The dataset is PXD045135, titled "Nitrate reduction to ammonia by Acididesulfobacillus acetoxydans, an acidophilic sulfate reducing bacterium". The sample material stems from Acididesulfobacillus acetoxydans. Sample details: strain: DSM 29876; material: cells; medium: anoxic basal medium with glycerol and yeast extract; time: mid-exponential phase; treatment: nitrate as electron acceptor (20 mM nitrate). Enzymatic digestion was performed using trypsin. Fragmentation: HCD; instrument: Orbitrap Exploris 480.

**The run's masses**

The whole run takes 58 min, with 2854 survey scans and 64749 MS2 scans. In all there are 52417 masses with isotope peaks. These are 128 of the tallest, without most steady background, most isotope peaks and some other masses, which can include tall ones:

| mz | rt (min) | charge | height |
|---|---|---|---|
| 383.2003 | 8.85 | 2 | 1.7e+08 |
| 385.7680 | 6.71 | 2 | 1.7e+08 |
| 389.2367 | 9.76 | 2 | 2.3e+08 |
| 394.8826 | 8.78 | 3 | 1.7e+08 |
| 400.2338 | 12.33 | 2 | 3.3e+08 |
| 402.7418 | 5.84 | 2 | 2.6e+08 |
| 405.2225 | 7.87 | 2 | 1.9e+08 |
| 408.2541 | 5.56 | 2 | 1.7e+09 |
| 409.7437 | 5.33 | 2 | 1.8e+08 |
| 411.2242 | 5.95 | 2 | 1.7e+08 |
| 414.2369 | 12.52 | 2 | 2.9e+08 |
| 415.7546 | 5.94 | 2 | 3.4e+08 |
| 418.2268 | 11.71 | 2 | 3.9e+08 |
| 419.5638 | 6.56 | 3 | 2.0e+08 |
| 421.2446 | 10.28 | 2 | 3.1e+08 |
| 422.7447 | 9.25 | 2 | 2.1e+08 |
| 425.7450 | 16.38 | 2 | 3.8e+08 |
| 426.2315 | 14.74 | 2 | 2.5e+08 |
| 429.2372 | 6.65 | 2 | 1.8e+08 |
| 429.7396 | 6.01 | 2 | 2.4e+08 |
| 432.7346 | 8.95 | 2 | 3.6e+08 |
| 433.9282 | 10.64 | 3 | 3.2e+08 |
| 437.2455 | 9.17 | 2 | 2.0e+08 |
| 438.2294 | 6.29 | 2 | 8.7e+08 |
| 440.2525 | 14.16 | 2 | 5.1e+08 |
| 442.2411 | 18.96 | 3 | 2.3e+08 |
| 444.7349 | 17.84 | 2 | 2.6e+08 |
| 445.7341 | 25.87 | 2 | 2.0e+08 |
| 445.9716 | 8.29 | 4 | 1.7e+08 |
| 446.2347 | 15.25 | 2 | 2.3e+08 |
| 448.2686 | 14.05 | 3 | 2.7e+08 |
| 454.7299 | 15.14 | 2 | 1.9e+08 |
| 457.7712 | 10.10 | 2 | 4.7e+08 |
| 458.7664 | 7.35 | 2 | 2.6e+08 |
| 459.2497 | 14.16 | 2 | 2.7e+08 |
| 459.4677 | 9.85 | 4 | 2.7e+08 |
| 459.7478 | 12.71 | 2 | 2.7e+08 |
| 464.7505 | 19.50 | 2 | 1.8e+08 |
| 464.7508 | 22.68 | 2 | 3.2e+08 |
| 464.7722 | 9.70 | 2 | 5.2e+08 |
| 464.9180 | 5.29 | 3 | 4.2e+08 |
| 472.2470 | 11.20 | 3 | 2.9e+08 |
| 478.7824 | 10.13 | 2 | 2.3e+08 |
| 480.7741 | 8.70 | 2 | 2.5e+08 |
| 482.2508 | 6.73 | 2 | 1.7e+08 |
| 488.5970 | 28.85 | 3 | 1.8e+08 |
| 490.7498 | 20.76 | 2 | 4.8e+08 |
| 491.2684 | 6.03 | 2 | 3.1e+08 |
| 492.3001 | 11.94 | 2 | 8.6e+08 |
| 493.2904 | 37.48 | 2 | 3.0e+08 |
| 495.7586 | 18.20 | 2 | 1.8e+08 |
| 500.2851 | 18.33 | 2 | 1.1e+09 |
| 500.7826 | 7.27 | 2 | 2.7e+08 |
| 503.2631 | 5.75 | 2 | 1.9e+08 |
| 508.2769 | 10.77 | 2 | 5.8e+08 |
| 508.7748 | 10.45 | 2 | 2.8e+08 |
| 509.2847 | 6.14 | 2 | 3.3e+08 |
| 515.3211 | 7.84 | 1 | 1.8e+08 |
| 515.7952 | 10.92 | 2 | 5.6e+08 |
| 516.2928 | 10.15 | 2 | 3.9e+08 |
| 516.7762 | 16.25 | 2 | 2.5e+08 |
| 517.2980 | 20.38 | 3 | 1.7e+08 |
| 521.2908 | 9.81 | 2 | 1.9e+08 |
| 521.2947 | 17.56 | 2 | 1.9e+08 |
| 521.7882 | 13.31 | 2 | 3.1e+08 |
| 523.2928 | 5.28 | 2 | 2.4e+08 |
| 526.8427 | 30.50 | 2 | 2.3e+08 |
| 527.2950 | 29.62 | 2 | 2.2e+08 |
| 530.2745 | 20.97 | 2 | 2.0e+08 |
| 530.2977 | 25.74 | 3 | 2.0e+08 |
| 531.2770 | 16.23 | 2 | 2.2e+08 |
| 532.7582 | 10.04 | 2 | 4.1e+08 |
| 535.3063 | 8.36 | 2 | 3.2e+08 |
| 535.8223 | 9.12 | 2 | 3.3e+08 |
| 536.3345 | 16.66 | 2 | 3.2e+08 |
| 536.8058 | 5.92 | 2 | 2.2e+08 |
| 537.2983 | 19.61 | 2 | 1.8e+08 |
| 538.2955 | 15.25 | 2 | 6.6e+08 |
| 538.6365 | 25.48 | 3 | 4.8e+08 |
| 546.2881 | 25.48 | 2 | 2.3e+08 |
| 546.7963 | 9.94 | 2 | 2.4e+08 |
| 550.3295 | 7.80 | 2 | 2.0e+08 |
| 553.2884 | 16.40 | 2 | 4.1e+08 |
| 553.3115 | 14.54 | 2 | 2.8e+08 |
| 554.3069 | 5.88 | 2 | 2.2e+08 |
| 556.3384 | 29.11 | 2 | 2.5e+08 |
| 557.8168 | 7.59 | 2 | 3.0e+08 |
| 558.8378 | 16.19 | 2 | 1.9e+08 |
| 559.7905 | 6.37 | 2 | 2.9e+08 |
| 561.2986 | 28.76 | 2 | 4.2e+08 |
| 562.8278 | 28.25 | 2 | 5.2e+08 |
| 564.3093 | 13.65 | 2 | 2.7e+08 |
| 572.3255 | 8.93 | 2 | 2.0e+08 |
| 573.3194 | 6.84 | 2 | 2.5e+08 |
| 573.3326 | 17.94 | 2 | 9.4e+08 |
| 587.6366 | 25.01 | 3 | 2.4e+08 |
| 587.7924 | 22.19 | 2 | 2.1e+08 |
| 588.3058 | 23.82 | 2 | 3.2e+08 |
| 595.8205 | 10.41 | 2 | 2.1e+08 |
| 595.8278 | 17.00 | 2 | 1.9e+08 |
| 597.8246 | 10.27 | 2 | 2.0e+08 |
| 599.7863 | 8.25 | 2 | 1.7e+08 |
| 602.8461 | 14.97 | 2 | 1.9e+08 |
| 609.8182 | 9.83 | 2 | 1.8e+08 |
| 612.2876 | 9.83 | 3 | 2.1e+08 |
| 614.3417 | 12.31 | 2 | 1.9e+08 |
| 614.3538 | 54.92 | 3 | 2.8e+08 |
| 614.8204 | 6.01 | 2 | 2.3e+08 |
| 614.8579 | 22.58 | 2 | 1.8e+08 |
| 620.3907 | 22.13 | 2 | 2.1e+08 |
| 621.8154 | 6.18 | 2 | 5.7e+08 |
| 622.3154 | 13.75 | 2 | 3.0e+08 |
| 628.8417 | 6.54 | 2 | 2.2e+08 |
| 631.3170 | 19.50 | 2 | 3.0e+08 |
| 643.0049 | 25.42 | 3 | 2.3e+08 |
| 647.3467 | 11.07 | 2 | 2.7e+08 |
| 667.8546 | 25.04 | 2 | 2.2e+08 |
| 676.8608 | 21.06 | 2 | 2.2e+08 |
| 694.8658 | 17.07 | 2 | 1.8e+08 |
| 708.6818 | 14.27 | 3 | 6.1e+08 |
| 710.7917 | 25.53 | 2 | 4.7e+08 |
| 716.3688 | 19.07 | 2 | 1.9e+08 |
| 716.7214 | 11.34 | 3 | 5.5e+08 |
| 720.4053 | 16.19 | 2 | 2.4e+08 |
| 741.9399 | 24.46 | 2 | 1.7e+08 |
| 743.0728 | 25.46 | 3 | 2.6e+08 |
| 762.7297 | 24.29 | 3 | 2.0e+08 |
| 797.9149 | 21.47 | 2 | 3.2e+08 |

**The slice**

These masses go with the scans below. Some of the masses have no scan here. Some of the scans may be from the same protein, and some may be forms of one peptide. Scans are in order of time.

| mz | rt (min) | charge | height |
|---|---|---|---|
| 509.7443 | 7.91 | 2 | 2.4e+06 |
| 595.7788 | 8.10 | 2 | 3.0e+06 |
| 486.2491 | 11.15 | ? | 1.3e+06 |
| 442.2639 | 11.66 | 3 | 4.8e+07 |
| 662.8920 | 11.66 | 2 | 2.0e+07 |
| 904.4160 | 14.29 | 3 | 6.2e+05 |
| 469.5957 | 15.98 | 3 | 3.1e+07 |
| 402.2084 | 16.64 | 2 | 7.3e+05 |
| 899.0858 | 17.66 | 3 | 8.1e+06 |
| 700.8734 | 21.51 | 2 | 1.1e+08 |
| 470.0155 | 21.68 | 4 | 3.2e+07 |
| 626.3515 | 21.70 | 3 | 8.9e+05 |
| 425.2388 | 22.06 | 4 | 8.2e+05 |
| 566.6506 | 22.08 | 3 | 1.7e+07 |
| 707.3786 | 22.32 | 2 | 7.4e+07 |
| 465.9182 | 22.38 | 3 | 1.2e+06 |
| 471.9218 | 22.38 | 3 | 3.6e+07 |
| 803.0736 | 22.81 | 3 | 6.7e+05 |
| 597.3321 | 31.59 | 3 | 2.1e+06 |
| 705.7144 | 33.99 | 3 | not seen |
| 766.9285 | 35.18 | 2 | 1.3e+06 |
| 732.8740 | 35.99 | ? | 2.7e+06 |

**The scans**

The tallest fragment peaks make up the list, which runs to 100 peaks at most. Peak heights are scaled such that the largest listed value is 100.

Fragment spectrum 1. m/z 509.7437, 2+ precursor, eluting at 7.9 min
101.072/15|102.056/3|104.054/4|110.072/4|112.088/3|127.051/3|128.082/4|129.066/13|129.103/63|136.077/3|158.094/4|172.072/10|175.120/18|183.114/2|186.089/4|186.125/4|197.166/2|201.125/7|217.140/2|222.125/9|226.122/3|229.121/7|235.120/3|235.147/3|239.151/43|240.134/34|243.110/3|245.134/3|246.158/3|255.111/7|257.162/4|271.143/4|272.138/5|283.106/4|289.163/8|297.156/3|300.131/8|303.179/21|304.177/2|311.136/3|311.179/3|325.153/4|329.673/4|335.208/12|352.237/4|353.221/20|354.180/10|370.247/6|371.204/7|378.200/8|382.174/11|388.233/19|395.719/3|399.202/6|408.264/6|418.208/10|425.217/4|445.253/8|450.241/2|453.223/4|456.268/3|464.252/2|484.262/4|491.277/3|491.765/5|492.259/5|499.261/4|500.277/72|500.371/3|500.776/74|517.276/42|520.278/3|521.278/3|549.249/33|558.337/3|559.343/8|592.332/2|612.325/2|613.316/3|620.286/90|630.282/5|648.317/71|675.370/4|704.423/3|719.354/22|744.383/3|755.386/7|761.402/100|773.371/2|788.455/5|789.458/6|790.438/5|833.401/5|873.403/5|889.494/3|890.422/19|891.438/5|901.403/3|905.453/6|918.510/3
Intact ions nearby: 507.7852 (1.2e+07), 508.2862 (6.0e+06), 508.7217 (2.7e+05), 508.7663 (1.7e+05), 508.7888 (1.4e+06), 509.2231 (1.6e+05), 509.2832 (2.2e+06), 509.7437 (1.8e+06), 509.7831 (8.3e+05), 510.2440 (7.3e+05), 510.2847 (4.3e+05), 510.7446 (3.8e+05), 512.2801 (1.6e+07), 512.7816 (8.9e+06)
Explained peaks: [(620.286, "y6+"), (549.249, "y5+"), (719.354, "y7+"), (303.179, "y3+"), (890.422, "y9+"), (175.120, "y1+"), (101.072, "a2+"), (129.066, "b2+"), (382.174, "b5-NH3+"), (418.208, "y4+"), (300.131, "b4+"), (371.204, "a5+"), (399.202, "b5+"), (873.403, "y9-NH3+"), (272.138, "a4+"), (833.401, "y8+"), (271.143, "internal-GNV"), (283.106, "b4-NH3+"), (186.089, "b3+"), (158.094, "a3+"), (104.054, "M immonium"), (112.088, "R-NH3 immonium"), (243.110, "internal-AGN"), (246.158, "y2+")]
Candidates:
* GAGNVAMDGAR (99%)

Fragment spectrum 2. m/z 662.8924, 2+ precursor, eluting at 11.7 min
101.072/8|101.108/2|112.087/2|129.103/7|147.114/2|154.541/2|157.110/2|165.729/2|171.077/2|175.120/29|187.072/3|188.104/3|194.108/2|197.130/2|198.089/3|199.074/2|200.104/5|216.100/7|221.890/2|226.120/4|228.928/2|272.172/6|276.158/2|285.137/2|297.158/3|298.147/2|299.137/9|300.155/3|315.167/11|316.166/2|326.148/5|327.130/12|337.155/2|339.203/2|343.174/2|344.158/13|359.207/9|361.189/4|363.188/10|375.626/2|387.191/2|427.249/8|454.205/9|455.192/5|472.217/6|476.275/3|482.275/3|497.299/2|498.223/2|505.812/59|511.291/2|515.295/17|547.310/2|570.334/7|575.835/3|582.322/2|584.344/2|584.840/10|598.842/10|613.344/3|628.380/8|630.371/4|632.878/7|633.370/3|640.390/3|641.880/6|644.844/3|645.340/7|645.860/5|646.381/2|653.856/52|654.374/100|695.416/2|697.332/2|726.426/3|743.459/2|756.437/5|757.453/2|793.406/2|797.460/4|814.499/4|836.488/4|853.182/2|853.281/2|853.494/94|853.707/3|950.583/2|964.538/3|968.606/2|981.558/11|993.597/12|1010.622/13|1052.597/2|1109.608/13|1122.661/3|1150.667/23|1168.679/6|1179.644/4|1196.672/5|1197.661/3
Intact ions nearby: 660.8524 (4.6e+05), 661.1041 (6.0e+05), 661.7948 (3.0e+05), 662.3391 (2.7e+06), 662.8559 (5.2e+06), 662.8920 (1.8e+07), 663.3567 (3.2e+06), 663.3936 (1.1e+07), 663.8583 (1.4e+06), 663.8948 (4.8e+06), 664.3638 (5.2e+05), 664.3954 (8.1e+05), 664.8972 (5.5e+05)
Explained peaks: [(654.374, "prec-NH3++"), (505.812, "y9++"), (175.120, "y1+"), (1150.667, "b11+"), (1010.622, "y9+"), (993.597, "y9-NH3+"), (315.167, "b3+"), (598.842, "y11++"), (570.334, "y10++"), (1196.672, "y11+"), (630.371, "y5+"), (814.499, "y7+"), (797.460, "y7-NH3+"), (1179.644, "y11-NH3+"), (613.344, "y5-NH3+"), (575.835, "b11++"), (726.426, "y6-NH3+"), (297.158, "b3-H2O+"), (298.147, "b3-NH3+"), (511.291, "b5+"), (339.203, "b7-H2O++"), (497.299, "y9-NH3++"), (157.110, "y1-H2O+"), (112.087, "R-NH3 immonium"), (582.322, "b6+"), (695.416, "b7+"), (101.108, "a1+"), (743.459, "y6+")]
Candidates:
* KGEPVAIGRLER (99%)
Probably co-isolated: QSGAQPQLGVSPR (2+, m/z 662.86): b2+ 216.100, y2+ 272.172, b4+ 344.158, y3+ 359.207, b5+ 472.217, y5+ 515.295, y6+ 628.380, b7+ 697.332, y7+ 756.437, y8+ 853.494, y9+ 981.558, y10+ 1052.597, y11+ 1109.608

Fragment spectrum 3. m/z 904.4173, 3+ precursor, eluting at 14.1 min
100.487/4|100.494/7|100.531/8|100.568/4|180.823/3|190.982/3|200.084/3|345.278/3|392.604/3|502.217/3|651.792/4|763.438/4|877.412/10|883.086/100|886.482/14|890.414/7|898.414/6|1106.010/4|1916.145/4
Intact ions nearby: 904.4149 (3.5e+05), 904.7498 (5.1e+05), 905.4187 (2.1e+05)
Explained peaks: [(898.414, "prec-H2O+++"), (651.792, "b11++"), (502.217, "b4+")]
Candidates:
* SREEM[+15.9949]PARAEEAHHAEEEGINFR (60%)

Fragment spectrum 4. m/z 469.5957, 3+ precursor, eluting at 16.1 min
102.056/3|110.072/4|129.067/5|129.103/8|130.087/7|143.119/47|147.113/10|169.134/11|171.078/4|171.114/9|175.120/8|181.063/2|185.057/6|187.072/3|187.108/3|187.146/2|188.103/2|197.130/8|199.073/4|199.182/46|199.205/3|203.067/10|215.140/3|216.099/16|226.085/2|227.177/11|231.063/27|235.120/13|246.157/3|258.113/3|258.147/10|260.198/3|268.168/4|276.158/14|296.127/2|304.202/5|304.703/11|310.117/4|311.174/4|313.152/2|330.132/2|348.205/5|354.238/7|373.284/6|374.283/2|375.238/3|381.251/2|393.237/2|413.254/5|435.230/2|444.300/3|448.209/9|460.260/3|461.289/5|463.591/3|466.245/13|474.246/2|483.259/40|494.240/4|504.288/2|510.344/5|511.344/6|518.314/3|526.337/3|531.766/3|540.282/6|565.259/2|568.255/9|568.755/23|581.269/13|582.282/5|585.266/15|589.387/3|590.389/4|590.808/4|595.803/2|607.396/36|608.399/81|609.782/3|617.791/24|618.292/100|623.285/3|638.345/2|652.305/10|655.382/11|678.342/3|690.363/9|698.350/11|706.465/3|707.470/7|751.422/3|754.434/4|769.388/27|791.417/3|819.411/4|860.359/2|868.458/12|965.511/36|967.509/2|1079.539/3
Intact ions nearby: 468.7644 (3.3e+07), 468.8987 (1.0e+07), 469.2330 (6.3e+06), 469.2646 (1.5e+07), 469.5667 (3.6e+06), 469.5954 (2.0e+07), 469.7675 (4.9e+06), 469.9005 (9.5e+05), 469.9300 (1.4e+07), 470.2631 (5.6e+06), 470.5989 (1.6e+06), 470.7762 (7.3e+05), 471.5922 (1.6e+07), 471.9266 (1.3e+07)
Explained peaks: [(199.182, "a2+"), (483.259, "y9++"), (965.511, "y9+"), (769.388, "y7+"), (585.266, "y5+"), (276.158, "y2+"), (868.458, "y8+"), (227.177, "b2+"), (698.350, "y6+"), (147.113, "y1+"), (258.147, "y2-H2O+"), (448.209, "y4+"), (129.103, "y1-H2O+"), (130.087, "y1-NH3+"), (540.282, "y10++"), (268.168, "internal-PVA"), (590.808, "y11++"), (310.117, "internal-HGD"), (311.174, "internal-NPV"), (110.072, "H immonium"), (531.766, "y10-NH3++"), (463.591, "prec-H2O+++"), (102.056, "E immonium"), (518.314, "internal-PVALH"), (381.251, "internal-PVAL"), (638.345, "y12-H2O++"), (313.152, "internal-TNP")]
Candidates:
* LLTNPVALHGDEK (99%)
Probably co-isolated: KGQVLEVADGYAR (3+, m/z 469.25): y1+ 175.120, y2+ 246.157, b4+ 413.254, y4+ 466.245, b5+ 526.337, y5+ 581.269, y6+ 652.305, b6+ 655.382

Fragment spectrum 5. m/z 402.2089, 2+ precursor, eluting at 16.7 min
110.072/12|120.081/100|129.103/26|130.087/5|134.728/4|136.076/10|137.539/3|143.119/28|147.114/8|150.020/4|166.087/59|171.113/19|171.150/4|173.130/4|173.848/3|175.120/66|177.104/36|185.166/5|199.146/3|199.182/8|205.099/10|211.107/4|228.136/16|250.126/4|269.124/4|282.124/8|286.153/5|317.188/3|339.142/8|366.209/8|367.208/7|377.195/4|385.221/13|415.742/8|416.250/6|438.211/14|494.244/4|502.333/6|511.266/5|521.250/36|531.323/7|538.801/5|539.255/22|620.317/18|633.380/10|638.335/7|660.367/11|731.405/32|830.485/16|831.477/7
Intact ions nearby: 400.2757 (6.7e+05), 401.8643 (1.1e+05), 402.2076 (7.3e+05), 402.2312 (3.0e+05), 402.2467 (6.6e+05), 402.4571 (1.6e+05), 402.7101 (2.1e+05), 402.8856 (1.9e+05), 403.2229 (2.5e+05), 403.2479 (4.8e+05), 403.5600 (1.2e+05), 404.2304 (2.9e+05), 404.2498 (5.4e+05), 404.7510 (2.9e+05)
Explained peaks: [(120.081, "F immonium"), (166.087, "y1+"), (521.250, "b6-H2O+"), (539.255, "b6+"), (620.317, "b7-H2O+"), (438.211, "b5+"), (110.072, "H immonium"), (339.142, "b4+"), (282.124, "b3+"), (366.209, "y3+"), (638.335, "b7+"), (511.266, "a6+")]
Candidates:
* SGHGVTVF (95%)

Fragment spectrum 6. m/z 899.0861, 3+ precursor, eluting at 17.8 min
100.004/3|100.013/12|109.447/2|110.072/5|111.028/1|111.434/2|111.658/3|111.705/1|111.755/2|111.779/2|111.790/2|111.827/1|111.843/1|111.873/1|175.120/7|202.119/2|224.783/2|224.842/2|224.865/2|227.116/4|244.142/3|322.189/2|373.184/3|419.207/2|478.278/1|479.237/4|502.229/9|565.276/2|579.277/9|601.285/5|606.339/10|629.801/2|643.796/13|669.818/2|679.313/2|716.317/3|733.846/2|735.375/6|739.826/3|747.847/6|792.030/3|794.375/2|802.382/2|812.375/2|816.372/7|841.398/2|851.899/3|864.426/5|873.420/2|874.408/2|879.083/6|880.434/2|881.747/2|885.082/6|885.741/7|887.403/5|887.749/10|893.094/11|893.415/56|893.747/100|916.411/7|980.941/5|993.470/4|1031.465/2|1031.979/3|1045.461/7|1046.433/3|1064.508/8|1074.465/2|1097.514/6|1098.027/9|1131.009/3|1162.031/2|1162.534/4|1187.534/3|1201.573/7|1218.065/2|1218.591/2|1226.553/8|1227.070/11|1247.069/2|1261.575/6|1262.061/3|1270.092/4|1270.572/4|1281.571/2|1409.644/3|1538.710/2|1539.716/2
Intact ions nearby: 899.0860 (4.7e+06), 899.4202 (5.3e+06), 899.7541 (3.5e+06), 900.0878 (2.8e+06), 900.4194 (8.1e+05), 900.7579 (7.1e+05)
Explained peaks: [(893.747, "prec-NH3+++ isotope"), (893.415, "prec-NH3+++"), (643.796, "b11++"), (893.094, "prec-H2O+++"), (606.339, "y5+"), (579.277, "b10++"), (502.229, "b4+"), (1226.553, "y21++"), (1064.508, "y9+"), (1045.461, "b18++"), (816.372, "b14++"), (916.411, "b16++"), (1201.573, "y10+"), (175.120, "y1+"), (735.375, "y6+"), (1097.514, "y19++"), (747.847, "b13++"), (110.072, "H immonium"), (601.285, "y10++"), (980.941, "b17++"), (864.426, "y7+"), (993.470, "y8+"), (1162.534, "y20++ isotope"), (227.116, "b2-NH3+"), (479.237, "b8++"), (1031.979, "y18++"), (373.184, "b3+"), (851.899, "b15++"), (1187.534, "b21++"), (1409.644, "y12+"), (244.142, "b2+"), (1162.031, "y20++"), (1539.716, "y13+ isotope"), (322.189, "y2+"), (679.313, "b12++"), (669.818, "y11++"), (1538.710, "y13+"), (419.207, "y3-NH3+")]
Candidates:
* SREEMPARAEEAHHAEEEGINFR (99%)

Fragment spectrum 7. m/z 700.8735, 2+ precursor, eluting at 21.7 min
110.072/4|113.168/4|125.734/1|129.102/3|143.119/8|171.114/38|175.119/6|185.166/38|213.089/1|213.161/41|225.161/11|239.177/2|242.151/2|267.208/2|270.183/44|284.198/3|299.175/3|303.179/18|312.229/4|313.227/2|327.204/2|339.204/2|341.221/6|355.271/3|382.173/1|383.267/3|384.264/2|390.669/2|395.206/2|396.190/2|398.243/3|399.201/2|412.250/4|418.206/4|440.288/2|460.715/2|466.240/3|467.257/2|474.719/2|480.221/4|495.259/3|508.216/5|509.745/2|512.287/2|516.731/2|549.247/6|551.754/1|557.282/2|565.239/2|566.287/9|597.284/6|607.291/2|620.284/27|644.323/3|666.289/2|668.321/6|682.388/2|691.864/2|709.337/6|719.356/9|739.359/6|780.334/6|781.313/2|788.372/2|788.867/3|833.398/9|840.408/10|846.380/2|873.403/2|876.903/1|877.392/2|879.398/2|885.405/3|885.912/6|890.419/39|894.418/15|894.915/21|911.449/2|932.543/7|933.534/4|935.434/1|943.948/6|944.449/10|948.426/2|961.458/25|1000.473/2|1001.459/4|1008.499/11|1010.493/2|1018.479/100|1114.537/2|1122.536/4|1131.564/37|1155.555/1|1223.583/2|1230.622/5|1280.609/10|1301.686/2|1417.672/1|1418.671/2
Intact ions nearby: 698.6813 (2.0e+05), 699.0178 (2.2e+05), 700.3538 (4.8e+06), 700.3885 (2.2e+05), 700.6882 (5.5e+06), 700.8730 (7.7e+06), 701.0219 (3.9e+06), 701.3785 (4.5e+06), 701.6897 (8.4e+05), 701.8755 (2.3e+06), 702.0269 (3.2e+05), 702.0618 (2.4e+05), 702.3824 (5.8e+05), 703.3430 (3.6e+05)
Relative to scan 1, the neutral mass is about 382.26 Da heavier. Shared peaks include scan 1's y1+, y3+, y4+, y5+, y6+, y7+, y8+ and y9+. Moved by the same mass: that scan's b4+ to 682.388 (b8+ here).
Explained peaks: [(1018.479, "y11+"), (270.183, "b3+"), (890.419, "y9+"), (171.114, "b2+"), (1131.564, "y12+"), (620.284, "y6+"), (961.458, "y10+"), (303.179, "y3+"), (833.398, "y8+"), (719.356, "y7+"), (566.287, "y12++"), (143.119, "a2+"), (549.247, "y5+"), (341.221, "internal-AVLG"), (175.119, "y1+"), (1230.622, "y13+"), (1001.459, "y11-NH3+"), (418.206, "y4+"), (355.271, "a4+"), (299.175, "internal-LGAG"), (284.198, "internal-AVL"), (383.267, "b4+"), (557.282, "y12-H2O++"), (440.288, "b5+"), (242.151, "internal-LGA"), (1114.537, "y12-NH3+"), (1000.473, "y11-H2O+"), (682.388, "b8+"), (691.864, "prec-H2O++"), (509.745, "y11++")]
Candidates:
* VAVLGAGNVAMDGAR (99%)
Probably co-isolated: VIVPDSAHGTNPATAAMAGYR (3+, m/z 700.35): b2+ 213.161, b3+ 312.229, y3+ 395.206, y4+ 466.240, y5+ 597.284, y6+ 668.321, y7+ 739.359, y8+ 840.408, y9+ 911.449, y10+ 1008.499, y11+ 1122.536, y12+ 1223.583, y13+ 1280.609, y14+ 1417.672

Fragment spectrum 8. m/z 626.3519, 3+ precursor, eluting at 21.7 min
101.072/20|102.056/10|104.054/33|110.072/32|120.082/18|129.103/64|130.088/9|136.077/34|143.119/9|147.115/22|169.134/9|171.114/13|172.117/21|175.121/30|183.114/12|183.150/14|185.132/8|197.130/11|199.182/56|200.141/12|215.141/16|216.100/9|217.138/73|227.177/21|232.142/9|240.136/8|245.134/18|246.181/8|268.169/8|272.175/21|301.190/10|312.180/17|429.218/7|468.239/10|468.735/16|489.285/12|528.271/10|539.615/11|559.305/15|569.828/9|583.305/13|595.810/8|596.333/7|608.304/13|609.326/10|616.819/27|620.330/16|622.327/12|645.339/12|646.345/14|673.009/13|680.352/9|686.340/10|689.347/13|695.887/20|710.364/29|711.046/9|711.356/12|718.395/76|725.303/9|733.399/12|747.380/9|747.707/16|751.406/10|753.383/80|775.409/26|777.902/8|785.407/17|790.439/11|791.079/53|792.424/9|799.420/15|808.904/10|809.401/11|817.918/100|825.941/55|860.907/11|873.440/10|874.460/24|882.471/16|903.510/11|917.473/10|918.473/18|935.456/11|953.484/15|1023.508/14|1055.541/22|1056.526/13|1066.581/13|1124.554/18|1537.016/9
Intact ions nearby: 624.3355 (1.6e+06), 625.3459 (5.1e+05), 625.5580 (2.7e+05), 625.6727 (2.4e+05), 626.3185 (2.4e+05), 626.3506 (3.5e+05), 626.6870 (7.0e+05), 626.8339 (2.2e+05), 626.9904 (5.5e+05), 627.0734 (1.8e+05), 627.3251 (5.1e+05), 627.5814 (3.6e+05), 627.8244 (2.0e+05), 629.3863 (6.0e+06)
Compared with scan 4, the neutral mass is about 470.27 Da heavier. The peaks in common include that scan's b2+ and y1+. Moved by the same mass, divided by the ion's charge: that scan's y4+ to 918.473 (y8+ here), y5+ to 1055.541 (y9+ here), y9++ to 718.395 (y13++ here), y10++ to 775.409 (y14++ here), y11++ to 825.941 (y15++ here).
Explained peaks: [(718.395, "y13++"), (129.103, "y1-H2O+"), (199.182, "a2+"), (825.941, "y15++"), (110.072, "H immonium"), (775.409, "y14++"), (147.115, "y1+"), (1055.541, "y9+"), (227.177, "b2+"), (918.473, "y8+"), (620.330, "y11++"), (882.471, "y16++"), (622.327, "b12-NH3++"), (489.285, "y4+"), (102.056, "E immonium"), (528.271, "y9++"), (130.088, "y1-NH3+"), (268.169, "internal-PVA"), (246.181, "y2+")]
Candidates:
* LLTNPVALHGDEKGWVK (99%)

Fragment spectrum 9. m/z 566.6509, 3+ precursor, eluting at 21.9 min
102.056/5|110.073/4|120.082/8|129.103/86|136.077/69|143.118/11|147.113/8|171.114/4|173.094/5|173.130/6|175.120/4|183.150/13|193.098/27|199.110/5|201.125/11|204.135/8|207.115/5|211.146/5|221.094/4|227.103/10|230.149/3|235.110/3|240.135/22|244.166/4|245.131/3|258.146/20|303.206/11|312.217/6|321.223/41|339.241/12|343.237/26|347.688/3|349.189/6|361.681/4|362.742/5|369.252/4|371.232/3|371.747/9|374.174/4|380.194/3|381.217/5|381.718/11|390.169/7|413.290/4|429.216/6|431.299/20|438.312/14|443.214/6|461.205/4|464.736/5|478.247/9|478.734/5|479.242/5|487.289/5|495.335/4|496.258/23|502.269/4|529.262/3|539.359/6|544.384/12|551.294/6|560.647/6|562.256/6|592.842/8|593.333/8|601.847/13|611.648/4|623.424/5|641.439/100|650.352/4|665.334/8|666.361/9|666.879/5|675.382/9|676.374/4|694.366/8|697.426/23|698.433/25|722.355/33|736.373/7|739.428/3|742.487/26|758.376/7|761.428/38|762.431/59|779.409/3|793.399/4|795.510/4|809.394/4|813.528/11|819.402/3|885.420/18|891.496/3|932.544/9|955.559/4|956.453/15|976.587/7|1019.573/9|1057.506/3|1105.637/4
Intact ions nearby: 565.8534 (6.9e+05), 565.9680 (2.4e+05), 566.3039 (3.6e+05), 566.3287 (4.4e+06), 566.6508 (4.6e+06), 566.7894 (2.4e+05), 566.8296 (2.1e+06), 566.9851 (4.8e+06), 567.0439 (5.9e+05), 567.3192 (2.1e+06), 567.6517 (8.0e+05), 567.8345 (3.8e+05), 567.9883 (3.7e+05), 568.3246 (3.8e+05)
Explained peaks: [(641.439, "y6+"), (129.103, "y1-H2O+"), (136.077, "Y immonium"), (321.223, "y6++"), (722.355, "b6+"), (193.098, "a2+"), (742.487, "y7+"), (496.258, "b4+"), (431.299, "y4+"), (885.420, "b7+"), (956.453, "b8+"), (438.312, "internal-PIKV"), (601.847, "y11++"), (183.150, "internal-PI-CO"), (544.384, "y5+"), (339.241, "internal-PIK"), (303.206, "y3+"), (813.528, "y8+"), (227.103, "internal-PE"), (478.247, "b4-H2O+"), (675.382, "y12++"), (371.747, "y7++"), (204.135, "y2+"), (120.082, "F immonium"), (147.113, "y1+"), (592.842, "y11-H2O++"), (593.333, "y11-NH3++"), (976.587, "y9+"), (390.169, "internal-PEY"), (443.214, "b7++"), (349.189, "b3+"), (560.647, "prec-H2O+++"), (562.256, "internal-PEYAT"), (478.734, "b8++"), (173.094, "internal-AT"), (102.056, "E immonium"), (362.742, "y7-H2O++"), (211.146, "internal-PI"), (199.110, "internal-TP"), (207.115, "internal-YA-CO"), (361.681, "b6++"), (461.205, "internal-PEYA"), (374.174, "internal-FPE"), (795.510, "y8-H2O+"), (502.269, "internal-KFPE"), (221.094, "b2+"), (1105.637, "y10+"), (171.114, "internal-TP-CO"), (495.335, "internal-PIKVG"), (413.290, "y4-H2O+"), (529.262, "b9++"), (245.131, "internal-FP"), (235.110, "internal-YA"), (1057.506, "b9+"), (739.428, "y13++")]
Candidates:
* GYKFPEYATPIKVGK (99%)
Probably co-isolated: ISGIPITVGM[+15.9949]K (2+, m/z 566.33): b2+ 201.125, b3+ 258.146, b4+ 371.232, y5+ 551.294, y7+ 761.428

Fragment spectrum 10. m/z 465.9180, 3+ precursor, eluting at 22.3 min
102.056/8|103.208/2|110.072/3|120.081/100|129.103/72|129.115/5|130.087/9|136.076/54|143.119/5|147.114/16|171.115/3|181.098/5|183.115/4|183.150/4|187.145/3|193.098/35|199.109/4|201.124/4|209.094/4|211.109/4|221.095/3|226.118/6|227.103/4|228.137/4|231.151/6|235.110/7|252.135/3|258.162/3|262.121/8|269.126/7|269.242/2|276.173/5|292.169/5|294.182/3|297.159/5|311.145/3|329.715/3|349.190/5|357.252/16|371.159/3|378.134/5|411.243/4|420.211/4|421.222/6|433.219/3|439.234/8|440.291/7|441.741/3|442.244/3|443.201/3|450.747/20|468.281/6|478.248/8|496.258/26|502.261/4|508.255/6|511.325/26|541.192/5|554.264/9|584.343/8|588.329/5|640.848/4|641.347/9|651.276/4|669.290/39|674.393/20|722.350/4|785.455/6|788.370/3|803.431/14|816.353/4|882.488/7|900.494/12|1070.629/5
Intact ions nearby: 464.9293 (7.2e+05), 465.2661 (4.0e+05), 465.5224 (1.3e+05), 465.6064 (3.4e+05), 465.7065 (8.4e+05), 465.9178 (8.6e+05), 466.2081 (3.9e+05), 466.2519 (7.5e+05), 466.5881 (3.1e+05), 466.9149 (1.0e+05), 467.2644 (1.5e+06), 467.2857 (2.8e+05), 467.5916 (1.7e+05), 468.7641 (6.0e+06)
Compared with scan 9, this peptide measures about 302.20 Da lighter. Shared peaks include that scan's b2+, b3+, b4+, b6+ and y1+. Moved by the same mass, divided by the ion's charge: that scan's y7+ to 440.291 (y4+ here), y8+ to 511.325 (y5+ here), y9+ to 674.393 (y6+ here), y10+ to 803.431 (y7+ here), y11++ to 450.747 (y8++ here).
Explained peaks: [(120.081, "F immonium"), (129.103, "y1-H2O+"), (136.076, "Y immonium"), (193.098, "a2+"), (511.325, "y5+"), (496.258, "b4+"), (674.393, "y6+"), (450.747, "y8++"), (357.252, "y3+"), (147.114, "y1+"), (803.431, "y7+"), (900.494, "y8+"), (130.087, "y1-NH3+"), (478.248, "b4-H2O+"), (439.234, "internal-YKF"), (102.056, "E immonium"), (440.291, "y4+"), (235.110, "internal-YA"), (882.488, "y8-H2O+"), (292.169, "internal-YK"), (297.159, "b5++"), (181.098, "internal-T[-18.0106]P"), (349.190, "b3+"), (276.173, "internal-KF"), (588.329, "y10++"), (199.109, "internal-PE-CO"), (722.350, "b6+"), (227.103, "internal-PE"), (209.094, "internal-PE-H2O"), (294.182, "internal-T[-18.0106]PI"), (442.244, "y8-H2O++ isotope"), (221.095, "b2+"), (441.741, "y8-H2O++"), (252.135, "internal-AT[-18.0106]P")]
Candidates:
* GYKFPEYAT[-18.0106]PIK (90%)

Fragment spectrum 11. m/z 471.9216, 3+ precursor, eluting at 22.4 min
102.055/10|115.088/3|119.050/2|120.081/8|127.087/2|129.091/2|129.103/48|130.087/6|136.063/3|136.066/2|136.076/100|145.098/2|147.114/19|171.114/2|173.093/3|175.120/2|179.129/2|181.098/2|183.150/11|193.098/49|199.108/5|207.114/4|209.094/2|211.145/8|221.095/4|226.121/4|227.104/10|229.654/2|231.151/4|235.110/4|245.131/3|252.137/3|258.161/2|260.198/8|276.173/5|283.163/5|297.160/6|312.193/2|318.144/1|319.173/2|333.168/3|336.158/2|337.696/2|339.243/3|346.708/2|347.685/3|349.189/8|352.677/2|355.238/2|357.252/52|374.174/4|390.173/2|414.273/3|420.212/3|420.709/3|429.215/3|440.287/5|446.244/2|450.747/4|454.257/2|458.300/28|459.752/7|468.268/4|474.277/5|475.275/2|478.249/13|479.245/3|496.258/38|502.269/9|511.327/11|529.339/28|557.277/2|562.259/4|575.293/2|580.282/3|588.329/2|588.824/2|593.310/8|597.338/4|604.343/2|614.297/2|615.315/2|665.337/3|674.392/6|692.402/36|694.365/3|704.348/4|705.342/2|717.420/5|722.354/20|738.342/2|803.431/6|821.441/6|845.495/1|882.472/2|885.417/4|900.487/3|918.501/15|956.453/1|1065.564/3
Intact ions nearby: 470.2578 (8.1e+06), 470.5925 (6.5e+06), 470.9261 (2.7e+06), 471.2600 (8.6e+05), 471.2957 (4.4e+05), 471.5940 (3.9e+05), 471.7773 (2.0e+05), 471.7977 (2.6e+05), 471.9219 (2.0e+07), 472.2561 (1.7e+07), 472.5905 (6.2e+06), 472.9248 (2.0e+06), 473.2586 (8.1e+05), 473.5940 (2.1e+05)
Compared with scan 10, this peptide measures about 18.01 Da heavier. Recurring here: that scan's b2+, b3+, b4+, b5++, b6+, y1+ and y3+. Shifted by that mass: scan 10's y4+ to 458.300, y5+ to 529.339, y6+ to 692.402, y7+ to 821.441, y8+ to 918.501.
Explained peaks: [(136.076, "Y immonium"), (357.252, "y3+"), (193.098, "a2+"), (129.103, "y1-H2O+"), (496.258, "b4+"), (692.402, "y6+"), (529.339, "y5+"), (458.300, "y4+"), (722.354, "b6+"), (147.114, "y1+"), (918.501, "y8+"), (478.249, "b4-H2O+"), (511.327, "y5-H2O+"), (183.150, "internal-PI-CO"), (227.104, "internal-PE"), (102.055, "E immonium"), (502.269, "internal-KFPE"), (211.145, "internal-PI"), (120.081, "F immonium"), (593.310, "b5+"), (260.198, "y2+"), (349.189, "b3+"), (459.752, "y8++"), (130.087, "y1-NH3+"), (803.431, "y7-H2O+"), (674.392, "y6-H2O+"), (821.441, "y7+"), (297.160, "b5++"), (199.108, "internal-TP"), (440.287, "y4-H2O+"), (276.173, "internal-KF"), (450.747, "y8-H2O++"), (597.338, "y10++"), (374.174, "internal-FPE"), (235.110, "internal-YA"), (207.114, "internal-YA-CO"), (704.348, "b6-H2O+"), (885.417, "b7+"), (221.095, "b2+"), (1065.564, "y9+"), (173.093, "internal-AT"), (694.365, "a6+"), (900.487, "y8-H2O+"), (339.243, "y3-H2O+"), (245.131, "internal-FP"), (588.824, "y10-NH3++"), (179.129, "y3++"), (336.158, "internal-YAT"), (588.329, "y10-H2O++"), (171.114, "internal-TP-CO"), (312.193, "internal-TPI"), (352.677, "b6-H2O++"), (575.293, "b5-H2O+"), (145.098, "internal-AT-CO"), (346.708, "y6++"), (229.654, "y4++"), (337.696, "y6-H2O++"), (181.098, "internal-TP-H2O"), (209.094, "internal-PE-H2O"), (956.453, "b8+"), (318.144, "internal-YAT-H2O")]
Candidates:
* GYKFPEYATPIK (99%)

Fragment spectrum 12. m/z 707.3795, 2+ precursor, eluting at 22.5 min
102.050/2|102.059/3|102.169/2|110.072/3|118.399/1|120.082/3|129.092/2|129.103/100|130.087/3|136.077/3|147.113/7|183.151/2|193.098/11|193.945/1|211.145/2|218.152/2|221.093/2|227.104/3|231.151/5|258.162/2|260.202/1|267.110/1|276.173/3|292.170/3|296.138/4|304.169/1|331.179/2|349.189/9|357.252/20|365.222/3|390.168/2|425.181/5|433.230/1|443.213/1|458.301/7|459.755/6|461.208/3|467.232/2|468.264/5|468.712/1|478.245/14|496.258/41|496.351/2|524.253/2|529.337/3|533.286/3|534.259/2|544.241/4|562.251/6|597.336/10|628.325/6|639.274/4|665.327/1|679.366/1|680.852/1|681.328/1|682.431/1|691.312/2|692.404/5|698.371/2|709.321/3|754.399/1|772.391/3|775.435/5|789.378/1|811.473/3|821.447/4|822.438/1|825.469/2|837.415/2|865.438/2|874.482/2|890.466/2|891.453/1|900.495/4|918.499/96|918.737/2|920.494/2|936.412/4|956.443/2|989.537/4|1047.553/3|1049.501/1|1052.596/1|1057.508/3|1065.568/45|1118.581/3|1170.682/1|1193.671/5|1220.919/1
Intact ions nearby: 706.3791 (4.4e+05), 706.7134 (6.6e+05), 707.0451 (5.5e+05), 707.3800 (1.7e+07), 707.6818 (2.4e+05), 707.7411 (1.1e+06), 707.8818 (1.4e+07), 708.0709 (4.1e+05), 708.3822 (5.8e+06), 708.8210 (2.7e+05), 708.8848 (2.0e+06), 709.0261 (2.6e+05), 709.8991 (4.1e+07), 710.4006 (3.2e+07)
Same neutral mass as scan 11, at another charge and at about the same time. Recurring here: that scan's y4+, y5+, y6+, y7+, y8+, y8++, y9+ and y10++.
Explained peaks: [(129.103, "y1-H2O+"), (918.499, "y8+"), (1065.568, "y9+"), (496.258, "b4+"), (357.252, "y3+"), (478.245, "b4-H2O+"), (193.098, "a2+"), (597.336, "y10++"), (349.189, "b3+"), (147.113, "y1+"), (458.301, "y4+"), (459.755, "y8++"), (562.251, "internal-PEYAT"), (468.264, "a4+"), (1193.671, "y10+"), (692.404, "y6+"), (900.495, "y8-H2O+"), (821.447, "y7+"), (120.082, "F immonium"), (529.337, "y5+"), (136.077, "Y immonium"), (292.170, "internal-YK"), (1047.553, "y9-H2O+"), (1057.508, "b9+"), (461.208, "internal-PEYA"), (227.104, "internal-PE"), (130.087, "y1-NH3+"), (276.173, "internal-KF"), (533.286, "y9++"), (331.179, "b3-H2O+"), (221.093, "b2+"), (390.168, "internal-PEY"), (183.151, "internal-PI-CO"), (211.145, "internal-PI"), (698.371, "prec-H2O++"), (260.202, "y2+"), (443.213, "b7++")]
Candidates:
* GYKFPEYATPIK (99%)
Probably co-isolated: TGHEVDPAEIFAK (2+, m/z 707.36): y2+ 218.152, b3+ 296.138, y3+ 365.222, b4+ 425.181, b5+ 524.253, b6+ 639.274, y7+ 775.435, y8+ 890.466, b9+ 936.412, y9+ 989.537, b10+ 1049.501, y10+ 1118.581

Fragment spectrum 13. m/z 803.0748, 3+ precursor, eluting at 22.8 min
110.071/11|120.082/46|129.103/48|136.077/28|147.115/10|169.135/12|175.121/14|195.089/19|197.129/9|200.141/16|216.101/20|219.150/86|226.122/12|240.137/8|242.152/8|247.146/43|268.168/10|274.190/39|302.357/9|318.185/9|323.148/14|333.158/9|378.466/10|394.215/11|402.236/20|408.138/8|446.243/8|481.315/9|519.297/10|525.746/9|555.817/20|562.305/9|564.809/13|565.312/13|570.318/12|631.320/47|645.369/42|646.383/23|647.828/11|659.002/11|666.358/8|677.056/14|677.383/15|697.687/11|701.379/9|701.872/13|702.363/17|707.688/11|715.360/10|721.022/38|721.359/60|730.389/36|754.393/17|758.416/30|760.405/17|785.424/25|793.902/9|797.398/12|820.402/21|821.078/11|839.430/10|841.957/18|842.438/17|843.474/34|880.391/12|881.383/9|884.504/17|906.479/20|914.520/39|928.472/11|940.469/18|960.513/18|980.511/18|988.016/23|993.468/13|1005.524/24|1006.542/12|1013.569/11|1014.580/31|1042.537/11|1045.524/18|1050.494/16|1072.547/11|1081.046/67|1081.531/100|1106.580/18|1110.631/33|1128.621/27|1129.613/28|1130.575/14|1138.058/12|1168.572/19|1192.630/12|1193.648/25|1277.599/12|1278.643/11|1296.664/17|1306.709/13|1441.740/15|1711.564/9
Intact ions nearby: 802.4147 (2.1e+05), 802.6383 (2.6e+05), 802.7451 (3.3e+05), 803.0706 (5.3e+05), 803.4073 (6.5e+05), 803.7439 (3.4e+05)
Explained peaks: [(219.150, "a2+"), (1081.046, "y20++"), (721.359, "y14++"), (129.103, "y1-H2O+"), (120.082, "F immonium"), (247.146, "b2+"), (136.077, "Y immonium"), (785.424, "y15++"), (988.016, "y18++"), (820.402, "b7-H2O+"), (402.236, "y4+"), (906.479, "y17++"), (1045.524, "y19++"), (841.957, "y16++"), (884.504, "y9+"), (1441.740, "y14+"), (1130.575, "y21++"), (797.398, "prec-NH3+++"), (1072.547, "y20-NH3++"), (110.071, "H immonium"), (647.828, "y13++"), (147.115, "y1+"), (318.185, "b3+")]
Candidates:
* FVADYEIKFGESHGEKPAPTGK (99%)
Probably co-isolated: GGTYPEHVVIDKPVALVGQGDVR (3+, m/z 802.77): y1+ 175.121, b3+ 216.101, y2+ 274.190, y4+ 446.243, y6+ 631.320, y7+ 730.389, y8+ 843.474, y9+ 914.520, b9+ 940.469, y11+ 1110.631, b11+ 1168.572, b12+ 1296.664

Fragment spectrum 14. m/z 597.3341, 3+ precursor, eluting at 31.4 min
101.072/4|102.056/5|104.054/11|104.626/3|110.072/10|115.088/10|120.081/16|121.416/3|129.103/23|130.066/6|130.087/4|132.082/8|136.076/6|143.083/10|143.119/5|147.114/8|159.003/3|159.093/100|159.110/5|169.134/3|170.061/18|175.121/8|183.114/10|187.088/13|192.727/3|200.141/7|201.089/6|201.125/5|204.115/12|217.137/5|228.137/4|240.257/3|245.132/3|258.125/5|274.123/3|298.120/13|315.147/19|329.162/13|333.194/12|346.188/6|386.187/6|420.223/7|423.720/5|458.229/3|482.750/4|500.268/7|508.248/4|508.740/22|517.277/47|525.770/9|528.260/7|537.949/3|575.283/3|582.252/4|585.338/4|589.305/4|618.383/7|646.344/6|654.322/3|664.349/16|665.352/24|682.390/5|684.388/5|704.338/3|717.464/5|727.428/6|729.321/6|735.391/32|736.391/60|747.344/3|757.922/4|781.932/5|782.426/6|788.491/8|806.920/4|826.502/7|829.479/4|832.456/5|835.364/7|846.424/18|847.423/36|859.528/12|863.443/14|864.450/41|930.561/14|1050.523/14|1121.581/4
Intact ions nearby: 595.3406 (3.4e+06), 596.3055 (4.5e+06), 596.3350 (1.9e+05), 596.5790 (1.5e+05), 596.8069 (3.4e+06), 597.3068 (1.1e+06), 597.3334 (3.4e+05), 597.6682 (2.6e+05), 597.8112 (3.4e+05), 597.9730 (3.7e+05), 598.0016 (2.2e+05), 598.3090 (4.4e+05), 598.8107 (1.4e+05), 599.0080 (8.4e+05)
Explained peaks: [(129.103, "y1-H2O+"), (120.081, "F immonium"), (930.561, "y9+"), (859.528, "y8+"), (788.491, "y7+"), (147.114, "y1+"), (200.141, "a2+"), (618.383, "y5+"), (729.321, "b7-H2O+"), (130.066, "y2-NH3++"), (781.932, "y15++"), (102.056, "E immonium"), (717.464, "y6+"), (582.252, "b6-H2O+"), (228.137, "b2+"), (101.072, "a1+"), (130.087, "y1-NH3+"), (757.922, "b15++"), (747.344, "b7+")]
Candidates:
* QVAEGDFLAAAVTLKEK (90%)
Probably co-isolated: AAWQAFPSWK (2+, m/z 596.30): b2+ 143.083, b3+ 329.162, y2+ 333.194, y4+ 517.277, b5+ 528.260, y5+ 664.349, y6+ 735.391, y7+ 863.443

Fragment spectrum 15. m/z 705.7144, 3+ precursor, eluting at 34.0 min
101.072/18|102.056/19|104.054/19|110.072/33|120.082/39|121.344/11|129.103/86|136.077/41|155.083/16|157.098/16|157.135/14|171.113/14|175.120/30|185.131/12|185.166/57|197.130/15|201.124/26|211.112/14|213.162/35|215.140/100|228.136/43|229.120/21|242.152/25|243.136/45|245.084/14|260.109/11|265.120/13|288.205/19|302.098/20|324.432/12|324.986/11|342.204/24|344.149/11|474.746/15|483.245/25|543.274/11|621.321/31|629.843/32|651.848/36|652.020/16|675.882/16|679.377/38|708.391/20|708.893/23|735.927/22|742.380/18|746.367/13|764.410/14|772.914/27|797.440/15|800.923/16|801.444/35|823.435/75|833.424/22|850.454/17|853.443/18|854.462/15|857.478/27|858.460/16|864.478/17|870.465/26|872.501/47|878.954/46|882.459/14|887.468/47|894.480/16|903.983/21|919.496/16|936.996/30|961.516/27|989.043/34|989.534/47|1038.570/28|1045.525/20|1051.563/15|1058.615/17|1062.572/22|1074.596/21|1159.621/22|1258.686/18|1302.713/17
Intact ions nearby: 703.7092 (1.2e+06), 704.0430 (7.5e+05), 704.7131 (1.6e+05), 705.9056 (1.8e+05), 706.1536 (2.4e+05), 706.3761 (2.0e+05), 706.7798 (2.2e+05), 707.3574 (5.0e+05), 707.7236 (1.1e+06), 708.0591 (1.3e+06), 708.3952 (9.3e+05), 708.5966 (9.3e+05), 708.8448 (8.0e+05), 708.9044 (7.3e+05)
Explained peaks: [(215.140, "a2+"), (823.435, "y14++"), (887.468, "y15++"), (878.954, "y15-NH3++"), (243.136, "b2+"), (651.848, "y11++"), (936.996, "y16++"), (175.120, "y1+"), (961.516, "y8+"), (772.914, "y13++"), (342.204, "b3+"), (708.893, "y12++ isotope"), (833.424, "y7+"), (1074.596, "y9+"), (708.391, "y12++"), (104.054, "M immonium"), (102.056, "a1+"), (288.205, "y2+"), (101.072, "Q immonium"), (764.410, "y13-NH3++")]
Candidates:
* EIVQTEINNLKEMGVEIR (99%)

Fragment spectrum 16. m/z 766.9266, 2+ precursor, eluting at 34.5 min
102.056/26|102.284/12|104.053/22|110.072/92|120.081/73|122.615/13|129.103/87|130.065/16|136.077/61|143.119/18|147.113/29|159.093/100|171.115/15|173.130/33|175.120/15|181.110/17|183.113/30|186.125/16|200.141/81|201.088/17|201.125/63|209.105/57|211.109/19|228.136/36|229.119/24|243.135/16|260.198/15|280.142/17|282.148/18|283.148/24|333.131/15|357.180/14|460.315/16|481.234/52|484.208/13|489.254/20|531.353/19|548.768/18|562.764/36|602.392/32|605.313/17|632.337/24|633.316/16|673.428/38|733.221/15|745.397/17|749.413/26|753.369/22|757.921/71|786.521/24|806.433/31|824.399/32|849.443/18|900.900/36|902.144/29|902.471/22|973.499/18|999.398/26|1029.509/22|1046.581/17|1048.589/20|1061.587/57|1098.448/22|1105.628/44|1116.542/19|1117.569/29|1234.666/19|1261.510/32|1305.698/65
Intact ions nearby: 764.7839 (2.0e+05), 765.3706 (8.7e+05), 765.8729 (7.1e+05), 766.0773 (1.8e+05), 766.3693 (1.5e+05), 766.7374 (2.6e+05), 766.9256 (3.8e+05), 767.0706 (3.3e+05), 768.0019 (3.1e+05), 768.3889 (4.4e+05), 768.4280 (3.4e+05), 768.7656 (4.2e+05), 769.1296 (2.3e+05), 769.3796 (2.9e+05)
Relative to scan 14, this peptide measures about 257.14 Da lighter. Recurring here: scan 14's b2+ and y1+. Shifted by that mass: scan 14's y6+ to 460.315 (y4+ here), y7+ to 531.353 (y5+ here), y8+ to 602.392 (y6+ here), y9+ to 673.428 (y7+ here).
Explained peaks: [(129.103, "y1-H2O+"), (200.141, "a2+"), (120.081, "F immonium"), (757.921, "prec-H2O++"), (1305.698, "y13+"), (1105.628, "y11+"), (673.428, "y7+"), (228.136, "b2+"), (602.392, "y6+"), (147.113, "y1+"), (102.056, "E immonium"), (786.521, "y8+"), (1234.666, "y12+"), (211.109, "b2-NH3+"), (531.353, "y5+"), (282.148, "b3-NH3+"), (460.315, "y4+"), (260.198, "y2+"), (357.180, "internal-VAEG")]
Candidates:
* QVAEGDFLAAAVTLK (98%)

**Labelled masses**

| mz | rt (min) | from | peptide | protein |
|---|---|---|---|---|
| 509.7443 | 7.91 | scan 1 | GAGNVAMDGAR | Ferredoxin-NADP+ reductase (A0A8S0VXP4) |
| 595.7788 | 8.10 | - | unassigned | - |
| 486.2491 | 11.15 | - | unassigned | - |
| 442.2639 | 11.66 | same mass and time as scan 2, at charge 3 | KGEPVAIGRLER | Ferredoxin-NADP+ reductase (A0A8S0VXP4) |
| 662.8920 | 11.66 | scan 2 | KGEPVAIGRLER | Ferredoxin-NADP+ reductase (A0A8S0VXP4) |
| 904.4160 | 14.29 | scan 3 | SREEM[+15.9949]PARAEEAHHAEEEGINFR (uncertain) | Ferredoxin-NADP+ reductase (A0A8S0VXP4), if the peptide is right |
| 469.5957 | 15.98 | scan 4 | LLTNPVALHGDEK | Ferredoxin-NADP+ reductase (A0A8S0VXP4) |
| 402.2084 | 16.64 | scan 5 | SGHGVTVF | Ferredoxin-NADP+ reductase (A0A8S0VXP4) |
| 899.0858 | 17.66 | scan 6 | SREEMPARAEEAHHAEEEGINFR | Ferredoxin-NADP+ reductase (A0A8S0VXP4) |
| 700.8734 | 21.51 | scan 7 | VAVLGAGNVAMDGAR | Ferredoxin-NADP+ reductase (A0A8S0VXP4) |
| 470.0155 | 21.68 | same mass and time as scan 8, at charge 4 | LLTNPVALHGDEKGWVK | Ferredoxin-NADP+ reductase (A0A8S0VXP4) |
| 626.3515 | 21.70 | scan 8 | LLTNPVALHGDEKGWVK | Ferredoxin-NADP+ reductase (A0A8S0VXP4) |
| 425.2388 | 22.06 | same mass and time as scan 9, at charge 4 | GYKFPEYATPIKVGK | Ferredoxin-NADP+ reductase (A0A8S0VXP4) |
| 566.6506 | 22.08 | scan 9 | GYKFPEYATPIKVGK | Ferredoxin-NADP+ reductase (A0A8S0VXP4) |
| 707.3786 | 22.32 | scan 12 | GYKFPEYATPIK | Ferredoxin-NADP+ reductase (A0A8S0VXP4) |
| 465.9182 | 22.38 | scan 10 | GYKFPEYAT[-18.0106]PIK | Ferredoxin-NADP+ reductase (A0A8S0VXP4) |
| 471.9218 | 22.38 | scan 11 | GYKFPEYATPIK | Ferredoxin-NADP+ reductase (A0A8S0VXP4) |
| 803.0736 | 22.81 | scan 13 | FVADYEIKFGESHGEKPAPTGK | Ferredoxin-NADP+ reductase (A0A8S0VXP4) |
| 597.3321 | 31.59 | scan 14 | QVAEGDFLAAAVTLKEK | Ferredoxin-NADP+ reductase (A0A8S0VXP4) |
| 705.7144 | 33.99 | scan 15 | EIVQTEINNLKEMGVEIR | Ferredoxin-NADP+ reductase (A0A8S0VXP4) |
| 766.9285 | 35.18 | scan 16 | QVAEGDFLAAAVTLK | Ferredoxin-NADP+ reductase (A0A8S0VXP4) |
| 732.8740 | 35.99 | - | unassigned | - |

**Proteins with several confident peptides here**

- Scans 1, 2, 4, 5, 6, 7, 8, 9, 10, 11, 12, 13, 14, 15 and 16: 13 peptides of Ferredoxin-NADP+ reductase (DEACI_2509, A0A8S0VXP4). These scans cover residues 65-81, 107-140, 161-168, 190-207, 267-281, 283-297 and 314-353 of its 467 residues. Scan 3 may belong here too.